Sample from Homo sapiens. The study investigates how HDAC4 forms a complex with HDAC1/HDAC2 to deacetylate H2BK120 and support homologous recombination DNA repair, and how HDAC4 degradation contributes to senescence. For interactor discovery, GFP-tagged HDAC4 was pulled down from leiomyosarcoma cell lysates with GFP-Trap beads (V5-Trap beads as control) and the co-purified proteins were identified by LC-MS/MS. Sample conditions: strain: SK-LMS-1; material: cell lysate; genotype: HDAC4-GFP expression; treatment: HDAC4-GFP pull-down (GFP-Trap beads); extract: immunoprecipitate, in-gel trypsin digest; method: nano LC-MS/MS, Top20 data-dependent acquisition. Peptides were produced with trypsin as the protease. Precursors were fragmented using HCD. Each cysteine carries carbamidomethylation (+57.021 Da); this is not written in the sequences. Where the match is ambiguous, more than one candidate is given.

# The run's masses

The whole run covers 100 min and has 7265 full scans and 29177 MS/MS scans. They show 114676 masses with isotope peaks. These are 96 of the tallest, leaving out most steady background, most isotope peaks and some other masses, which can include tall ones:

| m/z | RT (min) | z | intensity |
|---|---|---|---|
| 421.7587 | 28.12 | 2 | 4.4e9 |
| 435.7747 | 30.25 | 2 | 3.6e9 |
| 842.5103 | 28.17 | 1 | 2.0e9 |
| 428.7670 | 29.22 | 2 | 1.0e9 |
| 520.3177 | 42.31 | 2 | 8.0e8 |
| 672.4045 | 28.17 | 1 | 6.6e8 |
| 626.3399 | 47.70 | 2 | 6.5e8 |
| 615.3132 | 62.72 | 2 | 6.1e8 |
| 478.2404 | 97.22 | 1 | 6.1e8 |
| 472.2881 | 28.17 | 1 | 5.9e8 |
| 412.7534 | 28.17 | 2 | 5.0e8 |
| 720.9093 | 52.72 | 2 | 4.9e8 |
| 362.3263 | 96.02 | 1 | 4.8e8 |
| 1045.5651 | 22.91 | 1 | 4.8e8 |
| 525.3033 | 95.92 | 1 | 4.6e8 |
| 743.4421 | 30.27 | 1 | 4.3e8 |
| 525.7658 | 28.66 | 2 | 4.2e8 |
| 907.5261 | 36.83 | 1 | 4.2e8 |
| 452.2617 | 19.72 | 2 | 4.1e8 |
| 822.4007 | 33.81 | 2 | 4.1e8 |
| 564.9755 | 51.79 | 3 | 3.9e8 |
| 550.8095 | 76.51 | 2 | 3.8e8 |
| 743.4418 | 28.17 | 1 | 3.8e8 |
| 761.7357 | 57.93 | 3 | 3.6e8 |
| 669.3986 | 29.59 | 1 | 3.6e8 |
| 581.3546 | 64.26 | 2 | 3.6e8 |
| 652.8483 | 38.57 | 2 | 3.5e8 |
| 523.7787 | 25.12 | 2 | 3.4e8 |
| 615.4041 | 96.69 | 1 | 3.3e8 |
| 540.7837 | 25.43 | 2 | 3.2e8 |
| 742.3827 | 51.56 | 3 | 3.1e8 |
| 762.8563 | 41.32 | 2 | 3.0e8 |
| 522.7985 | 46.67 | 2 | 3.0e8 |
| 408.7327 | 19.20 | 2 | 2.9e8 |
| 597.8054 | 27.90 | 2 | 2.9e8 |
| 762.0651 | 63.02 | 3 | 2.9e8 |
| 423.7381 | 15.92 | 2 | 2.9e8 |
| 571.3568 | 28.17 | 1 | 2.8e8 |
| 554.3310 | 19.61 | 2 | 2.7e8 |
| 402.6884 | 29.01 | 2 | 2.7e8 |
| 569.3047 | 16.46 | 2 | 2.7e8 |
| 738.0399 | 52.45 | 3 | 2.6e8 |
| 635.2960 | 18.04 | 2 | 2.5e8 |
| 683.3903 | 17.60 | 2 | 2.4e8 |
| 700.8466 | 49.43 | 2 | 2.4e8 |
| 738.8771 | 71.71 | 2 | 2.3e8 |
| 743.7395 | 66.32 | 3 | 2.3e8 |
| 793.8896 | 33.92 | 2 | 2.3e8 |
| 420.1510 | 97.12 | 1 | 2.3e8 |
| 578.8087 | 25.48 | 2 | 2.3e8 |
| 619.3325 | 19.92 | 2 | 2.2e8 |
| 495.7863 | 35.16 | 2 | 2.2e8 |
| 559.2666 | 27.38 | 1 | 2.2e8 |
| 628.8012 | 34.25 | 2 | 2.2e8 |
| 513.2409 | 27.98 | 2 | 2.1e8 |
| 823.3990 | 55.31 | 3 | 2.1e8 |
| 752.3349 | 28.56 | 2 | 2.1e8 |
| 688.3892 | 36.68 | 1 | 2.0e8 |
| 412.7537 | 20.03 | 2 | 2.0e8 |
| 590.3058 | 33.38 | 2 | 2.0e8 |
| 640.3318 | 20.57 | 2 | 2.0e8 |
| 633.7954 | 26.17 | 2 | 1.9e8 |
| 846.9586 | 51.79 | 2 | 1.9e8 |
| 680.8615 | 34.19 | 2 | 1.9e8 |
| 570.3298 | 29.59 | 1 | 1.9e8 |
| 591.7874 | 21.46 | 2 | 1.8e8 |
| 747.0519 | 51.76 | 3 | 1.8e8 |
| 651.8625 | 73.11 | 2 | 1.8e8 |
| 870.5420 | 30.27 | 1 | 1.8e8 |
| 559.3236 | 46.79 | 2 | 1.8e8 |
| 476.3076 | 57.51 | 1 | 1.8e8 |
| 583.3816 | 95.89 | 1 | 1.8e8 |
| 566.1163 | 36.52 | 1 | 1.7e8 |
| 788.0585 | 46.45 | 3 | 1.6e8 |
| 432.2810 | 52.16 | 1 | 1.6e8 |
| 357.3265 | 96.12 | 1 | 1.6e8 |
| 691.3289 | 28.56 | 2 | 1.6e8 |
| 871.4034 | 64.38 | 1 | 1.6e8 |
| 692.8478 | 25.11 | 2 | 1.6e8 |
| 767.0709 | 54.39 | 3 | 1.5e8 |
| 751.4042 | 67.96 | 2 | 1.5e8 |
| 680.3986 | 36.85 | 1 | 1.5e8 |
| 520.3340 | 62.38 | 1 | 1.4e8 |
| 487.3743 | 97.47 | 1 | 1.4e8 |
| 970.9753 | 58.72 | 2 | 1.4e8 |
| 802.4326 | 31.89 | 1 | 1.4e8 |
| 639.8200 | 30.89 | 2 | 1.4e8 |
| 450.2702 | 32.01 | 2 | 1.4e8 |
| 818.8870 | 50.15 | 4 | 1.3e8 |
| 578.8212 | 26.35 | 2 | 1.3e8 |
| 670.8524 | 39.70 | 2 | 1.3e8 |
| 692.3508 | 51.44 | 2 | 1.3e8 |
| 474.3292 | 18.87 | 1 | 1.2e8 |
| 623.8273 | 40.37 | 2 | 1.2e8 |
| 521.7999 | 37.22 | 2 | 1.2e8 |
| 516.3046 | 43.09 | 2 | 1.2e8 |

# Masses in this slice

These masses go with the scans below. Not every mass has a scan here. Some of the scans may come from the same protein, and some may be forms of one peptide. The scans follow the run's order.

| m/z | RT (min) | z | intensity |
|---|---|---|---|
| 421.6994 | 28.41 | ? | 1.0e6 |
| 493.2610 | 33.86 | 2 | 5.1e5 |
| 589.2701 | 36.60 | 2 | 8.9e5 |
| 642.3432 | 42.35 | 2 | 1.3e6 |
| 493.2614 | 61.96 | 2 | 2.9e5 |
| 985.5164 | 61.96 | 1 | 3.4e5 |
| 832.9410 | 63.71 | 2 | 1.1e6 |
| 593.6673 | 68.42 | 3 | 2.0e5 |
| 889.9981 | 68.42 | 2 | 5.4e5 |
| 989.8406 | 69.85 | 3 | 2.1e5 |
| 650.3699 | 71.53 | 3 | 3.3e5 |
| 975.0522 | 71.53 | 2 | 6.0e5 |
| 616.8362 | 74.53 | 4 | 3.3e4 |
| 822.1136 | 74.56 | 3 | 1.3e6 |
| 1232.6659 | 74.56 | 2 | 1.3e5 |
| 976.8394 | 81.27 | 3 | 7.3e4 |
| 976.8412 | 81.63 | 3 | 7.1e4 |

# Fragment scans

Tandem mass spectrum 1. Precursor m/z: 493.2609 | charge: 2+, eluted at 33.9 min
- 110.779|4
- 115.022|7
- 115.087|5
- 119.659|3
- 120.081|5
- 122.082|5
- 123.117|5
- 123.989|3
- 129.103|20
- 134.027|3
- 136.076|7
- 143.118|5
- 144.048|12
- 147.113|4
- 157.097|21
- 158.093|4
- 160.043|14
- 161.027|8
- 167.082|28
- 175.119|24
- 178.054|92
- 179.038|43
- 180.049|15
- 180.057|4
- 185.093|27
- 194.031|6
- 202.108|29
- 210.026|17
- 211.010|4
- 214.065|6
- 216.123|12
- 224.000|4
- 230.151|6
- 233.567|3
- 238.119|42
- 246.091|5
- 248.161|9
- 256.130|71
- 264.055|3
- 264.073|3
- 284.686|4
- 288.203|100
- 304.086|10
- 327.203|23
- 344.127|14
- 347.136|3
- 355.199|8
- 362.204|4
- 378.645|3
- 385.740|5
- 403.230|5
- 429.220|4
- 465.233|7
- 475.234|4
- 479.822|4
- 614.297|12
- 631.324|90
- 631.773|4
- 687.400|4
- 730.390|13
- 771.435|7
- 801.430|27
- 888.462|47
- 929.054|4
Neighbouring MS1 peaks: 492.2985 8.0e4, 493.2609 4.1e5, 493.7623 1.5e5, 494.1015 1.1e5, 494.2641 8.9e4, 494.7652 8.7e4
Annotated peaks:
mz,ion
175.119,y1 +R
288.203,y2 +L
403.230,y3 +D
631.324,y5 +PM
730.390,y6 +V
801.430,y7 +A
888.462,y8 +S
185.093,b2 +PS
256.130,b3 +A
355.199,b4 +V
158.093,y1-NH3
614.297,y5-NH3
167.082,b2-H2O
238.119,b3-H2O
157.097,a2
327.203,a4
344.127,int(PMD)
Assignment: PSAVPMDLR
Match probability: 0.99
Protein: Histone deacetylase 4 (HDAC4, P56524)

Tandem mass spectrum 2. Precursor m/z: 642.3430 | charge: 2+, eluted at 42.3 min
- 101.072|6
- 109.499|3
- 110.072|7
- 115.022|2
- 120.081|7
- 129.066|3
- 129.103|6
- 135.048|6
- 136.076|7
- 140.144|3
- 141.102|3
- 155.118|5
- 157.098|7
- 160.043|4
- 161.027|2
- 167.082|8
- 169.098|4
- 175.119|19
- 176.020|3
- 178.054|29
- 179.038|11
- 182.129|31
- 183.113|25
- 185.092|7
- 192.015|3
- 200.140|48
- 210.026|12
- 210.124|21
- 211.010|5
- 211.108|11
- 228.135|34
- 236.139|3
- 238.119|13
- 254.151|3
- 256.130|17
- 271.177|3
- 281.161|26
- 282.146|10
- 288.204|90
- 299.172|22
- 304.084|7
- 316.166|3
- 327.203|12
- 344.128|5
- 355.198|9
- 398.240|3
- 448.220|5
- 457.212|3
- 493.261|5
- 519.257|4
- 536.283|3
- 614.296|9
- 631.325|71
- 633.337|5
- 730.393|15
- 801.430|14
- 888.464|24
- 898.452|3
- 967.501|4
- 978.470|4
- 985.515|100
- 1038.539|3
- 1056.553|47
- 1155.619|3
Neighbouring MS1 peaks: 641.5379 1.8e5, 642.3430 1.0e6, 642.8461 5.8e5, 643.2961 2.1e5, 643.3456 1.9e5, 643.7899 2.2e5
Compared with scan 1, this peptide measures about 298.16 Da heavier. Shared peaks include that scan's y1, y2, y5, y6, y7 and y8.
Annotated peaks:
mz,ion
175.119,y1 +R
288.204,y2 +L
631.325,y5 +PMD
730.393,y6 +V
801.430,y7 +A
888.464,y8 +S
985.515,y9 +P
493.261,y9^2+
1056.553,y10 +A
1155.619,y11 +V
228.135,b2 +QV
299.172,b3 +A
614.296,y5-NH3
967.501,y9-H2O
1038.539,y10-H2O
210.124,b2-H2O
211.108,b2-NH3
281.161,b3-H2O
282.146,b3-NH3
536.283,b6-H2O
978.470,b10-H2O
101.072,a1
200.140,a2
271.177,a3
633.337,precursor-H2O^2+
141.102,int(AP-CO)
157.098,int(PS-CO)
167.082,int(PS-H2O)
169.098,int(AP)
185.092,int(PS)
238.119,int(APS-H2O)
256.130,int(APS)
344.128,int(PMD)
355.198,int(VAPS)
457.212,int(PMDL)
Assignment: QVAPSAVPMDLR
Match probability: 0.99
Protein: Histone deacetylase 4 (HDAC4, P56524)

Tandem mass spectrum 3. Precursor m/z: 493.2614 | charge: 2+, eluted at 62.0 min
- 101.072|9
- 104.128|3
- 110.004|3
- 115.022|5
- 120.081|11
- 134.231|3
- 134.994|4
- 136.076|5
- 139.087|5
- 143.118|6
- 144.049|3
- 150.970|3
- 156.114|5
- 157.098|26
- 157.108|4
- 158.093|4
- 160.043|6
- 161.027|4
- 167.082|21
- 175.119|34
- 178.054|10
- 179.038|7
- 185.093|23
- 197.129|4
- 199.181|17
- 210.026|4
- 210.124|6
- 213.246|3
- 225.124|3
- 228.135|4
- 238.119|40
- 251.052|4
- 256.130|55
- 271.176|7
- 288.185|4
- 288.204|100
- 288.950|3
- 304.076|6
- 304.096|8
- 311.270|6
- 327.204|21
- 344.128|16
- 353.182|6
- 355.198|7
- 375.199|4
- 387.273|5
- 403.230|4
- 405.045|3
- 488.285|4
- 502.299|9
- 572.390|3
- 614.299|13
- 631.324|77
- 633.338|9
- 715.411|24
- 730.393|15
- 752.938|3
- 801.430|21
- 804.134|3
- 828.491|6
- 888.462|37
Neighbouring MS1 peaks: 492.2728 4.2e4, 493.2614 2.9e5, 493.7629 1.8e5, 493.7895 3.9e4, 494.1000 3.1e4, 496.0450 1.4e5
The same precursor as scan 1, but 28 min later. Shared peaks include scan 1's b4, y1, y2, y3, y5, y6, y7 and y8.
Annotated peaks:
mz,ion
175.119,y1 +R
288.204,y2 +L
403.230,y3 +D
631.324,y5 +PM
730.393,y6 +V
801.430,y7 +A
888.462,y8 +S
185.093,b2 +PS
256.130,b3 +A
355.198,b4 +V
157.108,y1-H2O
158.093,y1-NH3
271.176,y2-NH3
614.299,y5-NH3
167.082,b2-H2O
238.119,b3-H2O
157.098,a2
228.135,a3
327.204,a4
197.129,int(VP)
344.128,int(PMD)
Assignment: PSAVPMDLR
Match probability: 0.99
Protein: Histone deacetylase 4 (HDAC4, P56524)

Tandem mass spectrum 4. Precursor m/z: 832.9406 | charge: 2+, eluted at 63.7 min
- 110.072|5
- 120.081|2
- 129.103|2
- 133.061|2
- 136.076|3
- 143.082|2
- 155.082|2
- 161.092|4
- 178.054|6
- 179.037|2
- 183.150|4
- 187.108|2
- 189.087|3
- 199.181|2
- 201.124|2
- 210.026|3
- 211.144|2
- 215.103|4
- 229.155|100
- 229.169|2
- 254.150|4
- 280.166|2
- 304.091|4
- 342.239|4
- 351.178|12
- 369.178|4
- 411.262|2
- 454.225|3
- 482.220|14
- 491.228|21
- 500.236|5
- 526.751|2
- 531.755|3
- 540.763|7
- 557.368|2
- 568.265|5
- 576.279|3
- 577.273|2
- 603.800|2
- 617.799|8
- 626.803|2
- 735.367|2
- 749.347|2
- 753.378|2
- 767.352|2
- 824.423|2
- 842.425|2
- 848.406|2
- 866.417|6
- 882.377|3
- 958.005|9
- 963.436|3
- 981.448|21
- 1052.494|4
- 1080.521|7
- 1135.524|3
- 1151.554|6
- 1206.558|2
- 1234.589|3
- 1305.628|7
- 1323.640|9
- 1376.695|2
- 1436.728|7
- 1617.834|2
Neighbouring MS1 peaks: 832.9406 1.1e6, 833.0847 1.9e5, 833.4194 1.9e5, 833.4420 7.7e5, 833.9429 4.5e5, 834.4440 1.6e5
Annotated peaks:
mz,ion
229.155,y2 +PL
342.239,y3 +L
351.178,b3 +VNH
482.220,b4 +M
767.352,b7 +PST
866.417,b8 +V
981.448,b9 +D
491.228,b9^2+
1080.521,b10 +V
540.763,b10^2+
1151.554,b11 +A
576.279,b11^2+
626.803,b12^2+ +T
1323.640,b13 +A
1436.728,b14 +L
211.144,y2-H2O
749.347,b7-H2O
848.406,b8-H2O
963.436,b9-H2O
531.755,b10-H2O^2+
1234.589,b12-H2O
617.799,b12-H2O^2+
1305.628,b13-H2O
454.225,a4
824.423,precursor-NH3^2+
161.092,int(ST-CO)
187.108,int(VD-CO)
189.087,int(ST)
201.124,int(TV)
215.103,int(VD)
500.236,int(PSTVD)
110.072,imm(H)
Assignment: VNHMPSTVDVATALPL
Match probability: 0.99
Protein: Histone deacetylase 4 (HDAC4, P56524)

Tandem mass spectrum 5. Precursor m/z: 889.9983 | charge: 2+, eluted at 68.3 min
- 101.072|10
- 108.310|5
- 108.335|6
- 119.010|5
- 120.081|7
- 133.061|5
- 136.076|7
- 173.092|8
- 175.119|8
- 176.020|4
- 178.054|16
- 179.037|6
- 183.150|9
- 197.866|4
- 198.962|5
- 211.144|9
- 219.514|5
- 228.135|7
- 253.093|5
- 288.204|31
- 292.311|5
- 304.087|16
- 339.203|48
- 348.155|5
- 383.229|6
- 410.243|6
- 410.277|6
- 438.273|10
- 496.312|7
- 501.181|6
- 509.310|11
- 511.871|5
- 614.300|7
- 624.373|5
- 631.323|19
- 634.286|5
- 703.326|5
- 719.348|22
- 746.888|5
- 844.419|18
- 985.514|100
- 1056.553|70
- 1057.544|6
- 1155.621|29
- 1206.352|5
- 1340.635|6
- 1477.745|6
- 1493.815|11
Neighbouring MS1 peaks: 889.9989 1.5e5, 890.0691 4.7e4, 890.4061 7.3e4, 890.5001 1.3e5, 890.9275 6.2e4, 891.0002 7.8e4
Compared with scan 2, this peptide measures about 495.31 Da heavier. The peaks in common include that scan's y1, y2, y5, y9, y10 and y11.
Annotated peaks:
mz,ion
175.119,y1 +R
288.204,y2 +L
631.323,y5 +PMD
985.514,y9
1056.553,y10 +A
1155.621,y11 +V
1493.815,y14 +PLQ
173.092,b2 +TA
383.229,b4 +LP
496.312,b5 +L
624.373,b6 +Q
614.300,y5-NH3
183.150,int(LP-CO)
211.144,int(LP)
228.135,int(QV)
339.203,int(PLQ)
438.273,int(PLQV)
509.310,int(PLQVA)
101.072,imm(Q)
Assignment: TALPLQVAPSAVPMDLR
Match probability: 0.99
Protein: Histone deacetylase 4 (HDAC4, P56524)

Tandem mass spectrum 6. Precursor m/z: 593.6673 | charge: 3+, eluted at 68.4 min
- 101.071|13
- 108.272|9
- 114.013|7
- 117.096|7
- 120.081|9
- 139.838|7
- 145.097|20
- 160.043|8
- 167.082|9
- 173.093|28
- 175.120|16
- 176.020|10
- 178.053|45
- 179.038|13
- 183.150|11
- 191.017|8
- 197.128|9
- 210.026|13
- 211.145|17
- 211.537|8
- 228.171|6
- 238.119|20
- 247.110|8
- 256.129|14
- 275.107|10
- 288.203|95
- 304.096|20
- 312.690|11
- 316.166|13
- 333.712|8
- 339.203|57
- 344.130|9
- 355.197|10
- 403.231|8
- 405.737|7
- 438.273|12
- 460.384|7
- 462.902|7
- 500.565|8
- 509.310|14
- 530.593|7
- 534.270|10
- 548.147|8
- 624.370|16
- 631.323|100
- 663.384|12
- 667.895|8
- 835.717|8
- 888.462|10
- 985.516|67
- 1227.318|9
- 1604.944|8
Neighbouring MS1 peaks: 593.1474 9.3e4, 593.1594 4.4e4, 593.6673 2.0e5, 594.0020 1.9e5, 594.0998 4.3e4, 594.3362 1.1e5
The same neutral mass as scan 5, at another charge and at about the same time. Shared peaks include that scan's b2, b6, y1, y2, y5 and y9.
Annotated peaks:
mz,ion
175.120,y1 +R
288.203,y2 +L
403.231,y3 +D
534.270,y4 +M
631.323,y5 +P
316.166,y5^2+
888.462,y8 +SAV
985.516,y9 +P
173.093,b2 +TA
624.370,b6
145.097,a2
183.150,int(LP-CO)
197.128,int(VP)
211.145,int(LP)
238.119,int(APS-H2O)
256.129,int(APS)
339.203,int(PLQ)
344.130,int(PMD)
355.197,int(VAPS)
438.273,int(PLQV)
509.310,int(PLQVA)
101.071,imm(Q)
Assignment: TALPLQVAPSAVPMDLR
Match probability: 0.99
Protein: Histone deacetylase 4 (HDAC4, P56524)

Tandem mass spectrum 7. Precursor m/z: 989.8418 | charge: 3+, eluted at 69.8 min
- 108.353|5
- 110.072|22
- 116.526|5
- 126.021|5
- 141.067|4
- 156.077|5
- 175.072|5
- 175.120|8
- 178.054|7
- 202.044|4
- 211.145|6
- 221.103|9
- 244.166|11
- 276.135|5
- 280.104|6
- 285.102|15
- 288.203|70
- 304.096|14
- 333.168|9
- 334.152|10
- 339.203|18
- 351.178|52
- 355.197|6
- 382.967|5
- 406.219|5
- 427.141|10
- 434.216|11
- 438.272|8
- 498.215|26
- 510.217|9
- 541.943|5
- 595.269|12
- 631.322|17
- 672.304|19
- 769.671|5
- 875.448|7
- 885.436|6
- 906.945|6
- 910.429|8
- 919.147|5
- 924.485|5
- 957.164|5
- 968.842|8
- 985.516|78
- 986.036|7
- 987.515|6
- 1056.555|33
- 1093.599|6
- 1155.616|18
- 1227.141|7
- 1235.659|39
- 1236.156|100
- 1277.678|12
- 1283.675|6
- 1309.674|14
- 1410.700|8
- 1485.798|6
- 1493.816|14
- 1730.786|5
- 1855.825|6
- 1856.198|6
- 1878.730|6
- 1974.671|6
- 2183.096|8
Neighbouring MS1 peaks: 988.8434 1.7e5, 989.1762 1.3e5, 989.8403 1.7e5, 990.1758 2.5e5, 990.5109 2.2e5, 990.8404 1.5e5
Annotated peaks:
mz,ion
175.120,y1 +R
288.203,y2 +L
631.322,y5 +PMD
985.516,y9
1056.555,y10 +A
1155.616,y11 +V
1283.675,y12 +Q
1493.816,y14 +PL
1235.659,y24^2+
351.178,b3 +VNH
498.215,b4 +M[Oxidation]
595.269,b5 +P
510.217,b9^2+
906.945,b17^2+
1227.141,y24-NH3^2+
333.168,b3-H2O
334.152,b3-NH3
434.216,b4-CH4SO
672.304,b13-H2O^2+
1410.700,b14-CH4SO
211.145,int(LP)
285.102,int(HM[Oxidation])
339.203,int(PLQ)
355.197,int(VAPS)
438.272,int(PLQV)
110.072,imm(H)
1236.156,y24^2+ isotope
Assignment: VNHM[Oxidation]PSTVDVATALPLQVAPSAVPMDLR + a sodium ion in place of a proton (+21.982 Da) (site open)
Match probability: 0.40
Protein: Histone deacetylase 4 (HDAC4, P56524), if the peptide is right

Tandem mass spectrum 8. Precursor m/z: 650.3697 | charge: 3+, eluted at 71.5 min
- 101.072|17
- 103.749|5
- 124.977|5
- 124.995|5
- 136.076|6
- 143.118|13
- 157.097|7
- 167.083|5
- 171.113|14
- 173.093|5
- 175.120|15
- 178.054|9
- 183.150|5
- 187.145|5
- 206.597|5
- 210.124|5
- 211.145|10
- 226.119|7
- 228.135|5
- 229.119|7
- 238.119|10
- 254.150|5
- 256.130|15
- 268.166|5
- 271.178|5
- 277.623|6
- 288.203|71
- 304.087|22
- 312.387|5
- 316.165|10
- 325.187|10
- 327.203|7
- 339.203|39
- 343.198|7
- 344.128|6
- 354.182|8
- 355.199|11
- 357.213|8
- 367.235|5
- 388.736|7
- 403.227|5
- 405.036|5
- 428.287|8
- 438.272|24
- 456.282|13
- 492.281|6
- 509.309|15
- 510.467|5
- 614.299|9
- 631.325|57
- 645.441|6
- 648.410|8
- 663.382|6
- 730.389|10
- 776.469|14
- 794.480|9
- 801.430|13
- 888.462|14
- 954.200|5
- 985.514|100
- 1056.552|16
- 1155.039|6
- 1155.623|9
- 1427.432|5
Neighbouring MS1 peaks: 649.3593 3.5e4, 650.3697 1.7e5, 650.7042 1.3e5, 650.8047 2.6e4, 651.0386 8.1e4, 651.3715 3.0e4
Relative to scan 5, this peptide measures about 170.11 Da heavier. The peaks in common include that scan's y1, y2, y5, y9, y10 and y11. Moved by the same mass: scan 5's b2 to 343.198 (b4 here), b6 to 794.480 (b8 here).
Annotated peaks:
mz,ion
175.120,y1 +R
288.203,y2 +L
403.227,y3 +D
631.325,y5 +PM
316.165,y5^2+
730.389,y6 +V
801.430,y7 +A
888.462,y8 +S
985.514,y9 +P
1056.552,y10 +A
1155.623,y11 +V
171.113,b2 +VA
343.198,b4 +TA
456.282,b5 +L
794.480,b8 +PLQ
271.178,y2-NH3
614.299,y5-NH3
254.150,b3-H2O
325.187,b4-H2O
438.272,b5-H2O
648.410,b7-H2O
776.469,b8-H2O
143.118,a2
428.287,a5
173.093,int(AT)
183.150,int(LP-CO)
211.145,int(LP)
228.135,int(QV)
229.119,int(DL)
238.119,int(APS-H2O)
256.130,int(APS)
268.166,int(VAP)
339.203,int(PLQ)
344.128,int(PMD)
355.199,int(VAPS)
357.213,int(ATAL)
509.309,int(PLQVA)
101.072,imm(Q)
Assignment: VATALPLQVAPSAVPMDLR
Match probability: 0.99
Protein: Histone deacetylase 4 (HDAC4, P56524)

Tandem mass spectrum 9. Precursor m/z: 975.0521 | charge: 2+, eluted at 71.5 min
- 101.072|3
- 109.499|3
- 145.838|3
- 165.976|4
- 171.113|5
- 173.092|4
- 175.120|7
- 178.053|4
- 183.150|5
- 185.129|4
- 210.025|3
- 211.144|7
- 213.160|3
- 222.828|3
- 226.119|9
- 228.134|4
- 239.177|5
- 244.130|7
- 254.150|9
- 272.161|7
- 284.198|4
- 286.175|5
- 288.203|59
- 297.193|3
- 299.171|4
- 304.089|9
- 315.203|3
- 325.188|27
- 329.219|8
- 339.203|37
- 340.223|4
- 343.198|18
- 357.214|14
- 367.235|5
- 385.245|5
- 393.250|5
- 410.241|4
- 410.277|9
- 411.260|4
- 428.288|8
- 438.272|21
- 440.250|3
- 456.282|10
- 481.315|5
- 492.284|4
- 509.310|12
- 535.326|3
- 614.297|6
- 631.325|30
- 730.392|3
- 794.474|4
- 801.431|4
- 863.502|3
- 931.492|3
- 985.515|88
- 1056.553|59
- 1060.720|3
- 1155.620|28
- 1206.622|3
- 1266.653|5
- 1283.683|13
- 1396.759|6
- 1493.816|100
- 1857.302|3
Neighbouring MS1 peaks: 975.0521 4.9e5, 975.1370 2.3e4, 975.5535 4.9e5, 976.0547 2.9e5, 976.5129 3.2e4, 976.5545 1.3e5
Same neutral mass as scan 8, at another charge and at about the same time. Recurring here: scan 8's y1, y2, y5, y6, y7, y9, y10 and y11.
Annotated peaks:
mz,ion
175.120,y1 +R
288.203,y2 +L
631.325,y5 +PMD
730.392,y6 +V
801.431,y7 +A
985.515,y9 +PS
1056.553,y10 +A
1155.620,y11 +V
1283.683,y12 +Q
1396.759,y13 +L
1493.816,y14 +P
171.113,b2 +VA
272.161,b3 +T
343.198,b4 +A
456.282,b5 +L
794.474,b8 +PLQ
614.297,y5-NH3
1266.653,y12-NH3
254.150,b3-H2O
325.188,b4-H2O
438.272,b5-H2O
535.326,b6-H2O
315.203,a4
428.288,a5
173.092,int(AT)
183.150,int(LP-CO)
185.129,int(AL)
211.144,int(LP)
226.119,int(ATA-H2O)
228.134,int(QV)
244.130,int(ATA)
286.175,int(TAL)
299.171,int(QVA)
339.203,int(PLQ)
357.214,int(ATAL)
509.310,int(PLQVA)
101.072,imm(Q)
Assignment: VATALPLQVAPSAVPMDLR
Match probability: 0.99
Protein: Histone deacetylase 4 (HDAC4, P56524)

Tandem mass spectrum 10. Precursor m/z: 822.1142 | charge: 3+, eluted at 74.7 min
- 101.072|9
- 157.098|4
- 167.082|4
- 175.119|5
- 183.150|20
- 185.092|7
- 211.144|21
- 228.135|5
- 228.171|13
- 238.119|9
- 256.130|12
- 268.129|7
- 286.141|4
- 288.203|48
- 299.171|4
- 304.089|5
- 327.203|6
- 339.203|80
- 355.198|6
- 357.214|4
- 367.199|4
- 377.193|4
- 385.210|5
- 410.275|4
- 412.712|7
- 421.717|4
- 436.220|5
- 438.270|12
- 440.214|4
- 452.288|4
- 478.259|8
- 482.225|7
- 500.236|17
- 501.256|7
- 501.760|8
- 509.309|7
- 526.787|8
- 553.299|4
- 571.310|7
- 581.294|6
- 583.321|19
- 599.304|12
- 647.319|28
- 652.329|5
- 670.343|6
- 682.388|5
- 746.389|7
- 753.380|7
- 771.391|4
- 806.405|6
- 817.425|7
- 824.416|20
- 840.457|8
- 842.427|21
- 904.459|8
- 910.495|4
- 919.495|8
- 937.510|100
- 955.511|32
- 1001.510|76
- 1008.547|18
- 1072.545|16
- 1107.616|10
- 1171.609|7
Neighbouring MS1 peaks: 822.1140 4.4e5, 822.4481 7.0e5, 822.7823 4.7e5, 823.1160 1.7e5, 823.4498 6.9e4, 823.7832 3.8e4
Against scan 3, this peptide measures about 1478.81 Da heavier. Shared peaks include scan 3's b2, y1 and y2.
Annotated peaks:
mz,ion
175.119,y1 +R
288.203,y2 +L
647.319,y5 +PM[Oxidation]D
746.389,y6 +V
817.425,y7 +A
904.459,y8 +S
1001.510,y9 +P
501.256,y9^2+
1072.545,y10 +A
1171.609,y11 +V
185.092,b2 +PS
286.141,b3 +T
385.210,b4 +V
500.236,b5 +D
599.304,b6 +V
670.343,b7 +A
771.391,b8 +T
842.427,b9 +A
955.511,b10 +L
583.321,y5-CH4SO
682.388,y6-CH4SO
840.457,y8-CH4SO
937.510,y9-CH4SO
1008.547,y10-CH4SO
1107.616,y11-CH4SO
167.082,b2-H2O
268.129,b3-H2O
367.199,b4-H2O
482.225,b5-H2O
581.294,b6-H2O
652.329,b7-H2O
753.380,b8-H2O
824.416,b9-H2O
157.098,a2
357.214,a4
571.310,a6
183.150,int(LP-CO)
211.144,int(LP)
228.135,int(QV)
238.119,int(APS-H2O)
256.130,int(APS)
299.171,int(QVA)
339.203,int(PLQ)
355.198,int(VAPS)
438.270,int(PLQV)
452.288,int(LPLQ)
509.309,int(PLQVA)
101.072,imm(Q)
501.760,y9^2+ isotope
Assignment: PSTVDVATALPLQVAPSAVPM[Oxidation]DLR
Match probability: 0.98
Protein: Histone deacetylase 4 (HDAC4, P56524)

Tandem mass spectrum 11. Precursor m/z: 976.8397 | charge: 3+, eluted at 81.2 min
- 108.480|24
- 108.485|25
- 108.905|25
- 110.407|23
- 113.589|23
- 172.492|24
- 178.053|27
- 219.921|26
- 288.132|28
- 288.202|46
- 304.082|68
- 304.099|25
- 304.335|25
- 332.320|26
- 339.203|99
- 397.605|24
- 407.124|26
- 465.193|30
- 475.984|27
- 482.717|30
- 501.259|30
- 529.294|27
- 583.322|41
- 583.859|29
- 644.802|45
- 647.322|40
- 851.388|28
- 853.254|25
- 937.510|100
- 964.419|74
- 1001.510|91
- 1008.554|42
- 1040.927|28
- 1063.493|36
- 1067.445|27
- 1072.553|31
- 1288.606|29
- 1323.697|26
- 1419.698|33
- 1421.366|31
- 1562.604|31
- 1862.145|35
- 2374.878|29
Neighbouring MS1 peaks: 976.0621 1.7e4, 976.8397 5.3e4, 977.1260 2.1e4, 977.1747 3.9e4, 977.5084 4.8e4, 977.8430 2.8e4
Annotated peaks:
mz,ion
288.202,y2 +LR
647.322,y5 +PM[Oxidation]D
1001.510,y9
501.259,y9^2+
1072.553,y10 +A
465.193,b4
964.419,b9
482.717,b9^2+
1063.493,b10 +V
1419.698,b14
583.322,y5-CH4SO
937.510,y9-CH4SO
1008.554,y10-CH4SO
1288.606,b13-H2O
644.802,b13-H2O^2+
339.203,int(PLQ)
Assignment: VN[Ammonia-loss]HMPSTVDVATALPLQVAPSAVPM[Oxidation]DLR
Match probability: 0.35
Protein: Histone deacetylase 4 (HDAC4, P56524), if the peptide is right

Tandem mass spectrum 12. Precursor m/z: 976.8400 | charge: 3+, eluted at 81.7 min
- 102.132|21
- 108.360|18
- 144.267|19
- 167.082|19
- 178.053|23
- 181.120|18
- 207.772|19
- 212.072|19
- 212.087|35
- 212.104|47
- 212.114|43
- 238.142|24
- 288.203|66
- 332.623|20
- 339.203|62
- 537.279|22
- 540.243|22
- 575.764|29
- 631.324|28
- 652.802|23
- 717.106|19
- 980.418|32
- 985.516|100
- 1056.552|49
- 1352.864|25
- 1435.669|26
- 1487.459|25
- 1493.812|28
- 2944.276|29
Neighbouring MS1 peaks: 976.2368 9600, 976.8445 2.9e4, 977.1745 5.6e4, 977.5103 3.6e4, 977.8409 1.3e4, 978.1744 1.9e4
Annotated peaks:
mz,ion
288.203,y2 +LR
631.324,y5 +PMD
985.516,y9
1056.552,y10 +A
1493.812,y14
980.418,b9
540.243,b10^2+ +V
575.764,b11^2+ +A
652.802,b13-H2O^2+
339.203,int(PLQ)
Assignment: VN[Ammonia-loss]HM[Oxidation]PSTVDVATALPLQVAPSAVPMDLR
Match probability: 0.35
Protein: Histone deacetylase 4 (HDAC4, P56524), if the peptide is right

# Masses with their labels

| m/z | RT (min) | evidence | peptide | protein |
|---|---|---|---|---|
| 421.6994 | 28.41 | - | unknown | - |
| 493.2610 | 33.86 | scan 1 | PSAVPMDLR | HDAC4 |
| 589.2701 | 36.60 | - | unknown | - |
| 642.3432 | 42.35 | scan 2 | QVAPSAVPMDLR | HDAC4 |
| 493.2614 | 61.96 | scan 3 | PSAVPMDLR | HDAC4 |
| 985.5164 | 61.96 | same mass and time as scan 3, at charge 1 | PSAVPMDLR | HDAC4 |
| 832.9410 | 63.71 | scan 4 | VNHMPSTVDVATALPL | HDAC4 |
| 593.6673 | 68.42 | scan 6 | TALPLQVAPSAVPMDLR | HDAC4 |
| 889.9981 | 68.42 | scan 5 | TALPLQVAPSAVPMDLR | HDAC4 |
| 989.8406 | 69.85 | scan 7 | VNHM[Oxidation]PSTVDVATALPLQVAPSAVPMDLR with a sodium ion in place of a proton (+21.982 Da) (unlocalised) (only a guess) | HDAC4, if the peptide is right |
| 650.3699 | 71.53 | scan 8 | VATALPLQVAPSAVPMDLR | HDAC4 |
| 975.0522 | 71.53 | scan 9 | VATALPLQVAPSAVPMDLR | HDAC4 |
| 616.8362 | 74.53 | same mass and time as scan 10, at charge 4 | PSTVDVATALPLQVAPSAVPM[Oxidation]DLR | HDAC4 |
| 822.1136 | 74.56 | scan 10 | PSTVDVATALPLQVAPSAVPM[Oxidation]DLR | HDAC4 |
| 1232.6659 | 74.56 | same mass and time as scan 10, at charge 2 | PSTVDVATALPLQVAPSAVPM[Oxidation]DLR | HDAC4 |
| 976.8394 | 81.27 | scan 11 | VN[Ammonia-loss]HMPSTVDVATALPLQVAPSAVPM[Oxidation]DLR (only a guess) | HDAC4, if the peptide is right |
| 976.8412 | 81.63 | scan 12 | VN[Ammonia-loss]HM[Oxidation]PSTVDVATALPLQVAPSAVPMDLR (only a guess) | HDAC4, if the peptide is right |

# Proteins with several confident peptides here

- Scans 1, 2, 3, 4, 5, 6, 8, 9 and 10: 6 peptides of Histone deacetylase 4 (HDAC4, P56524). These scans cover residues 25-52 of its 1084 residues. Scans 7, 11 and 12 may belong here too.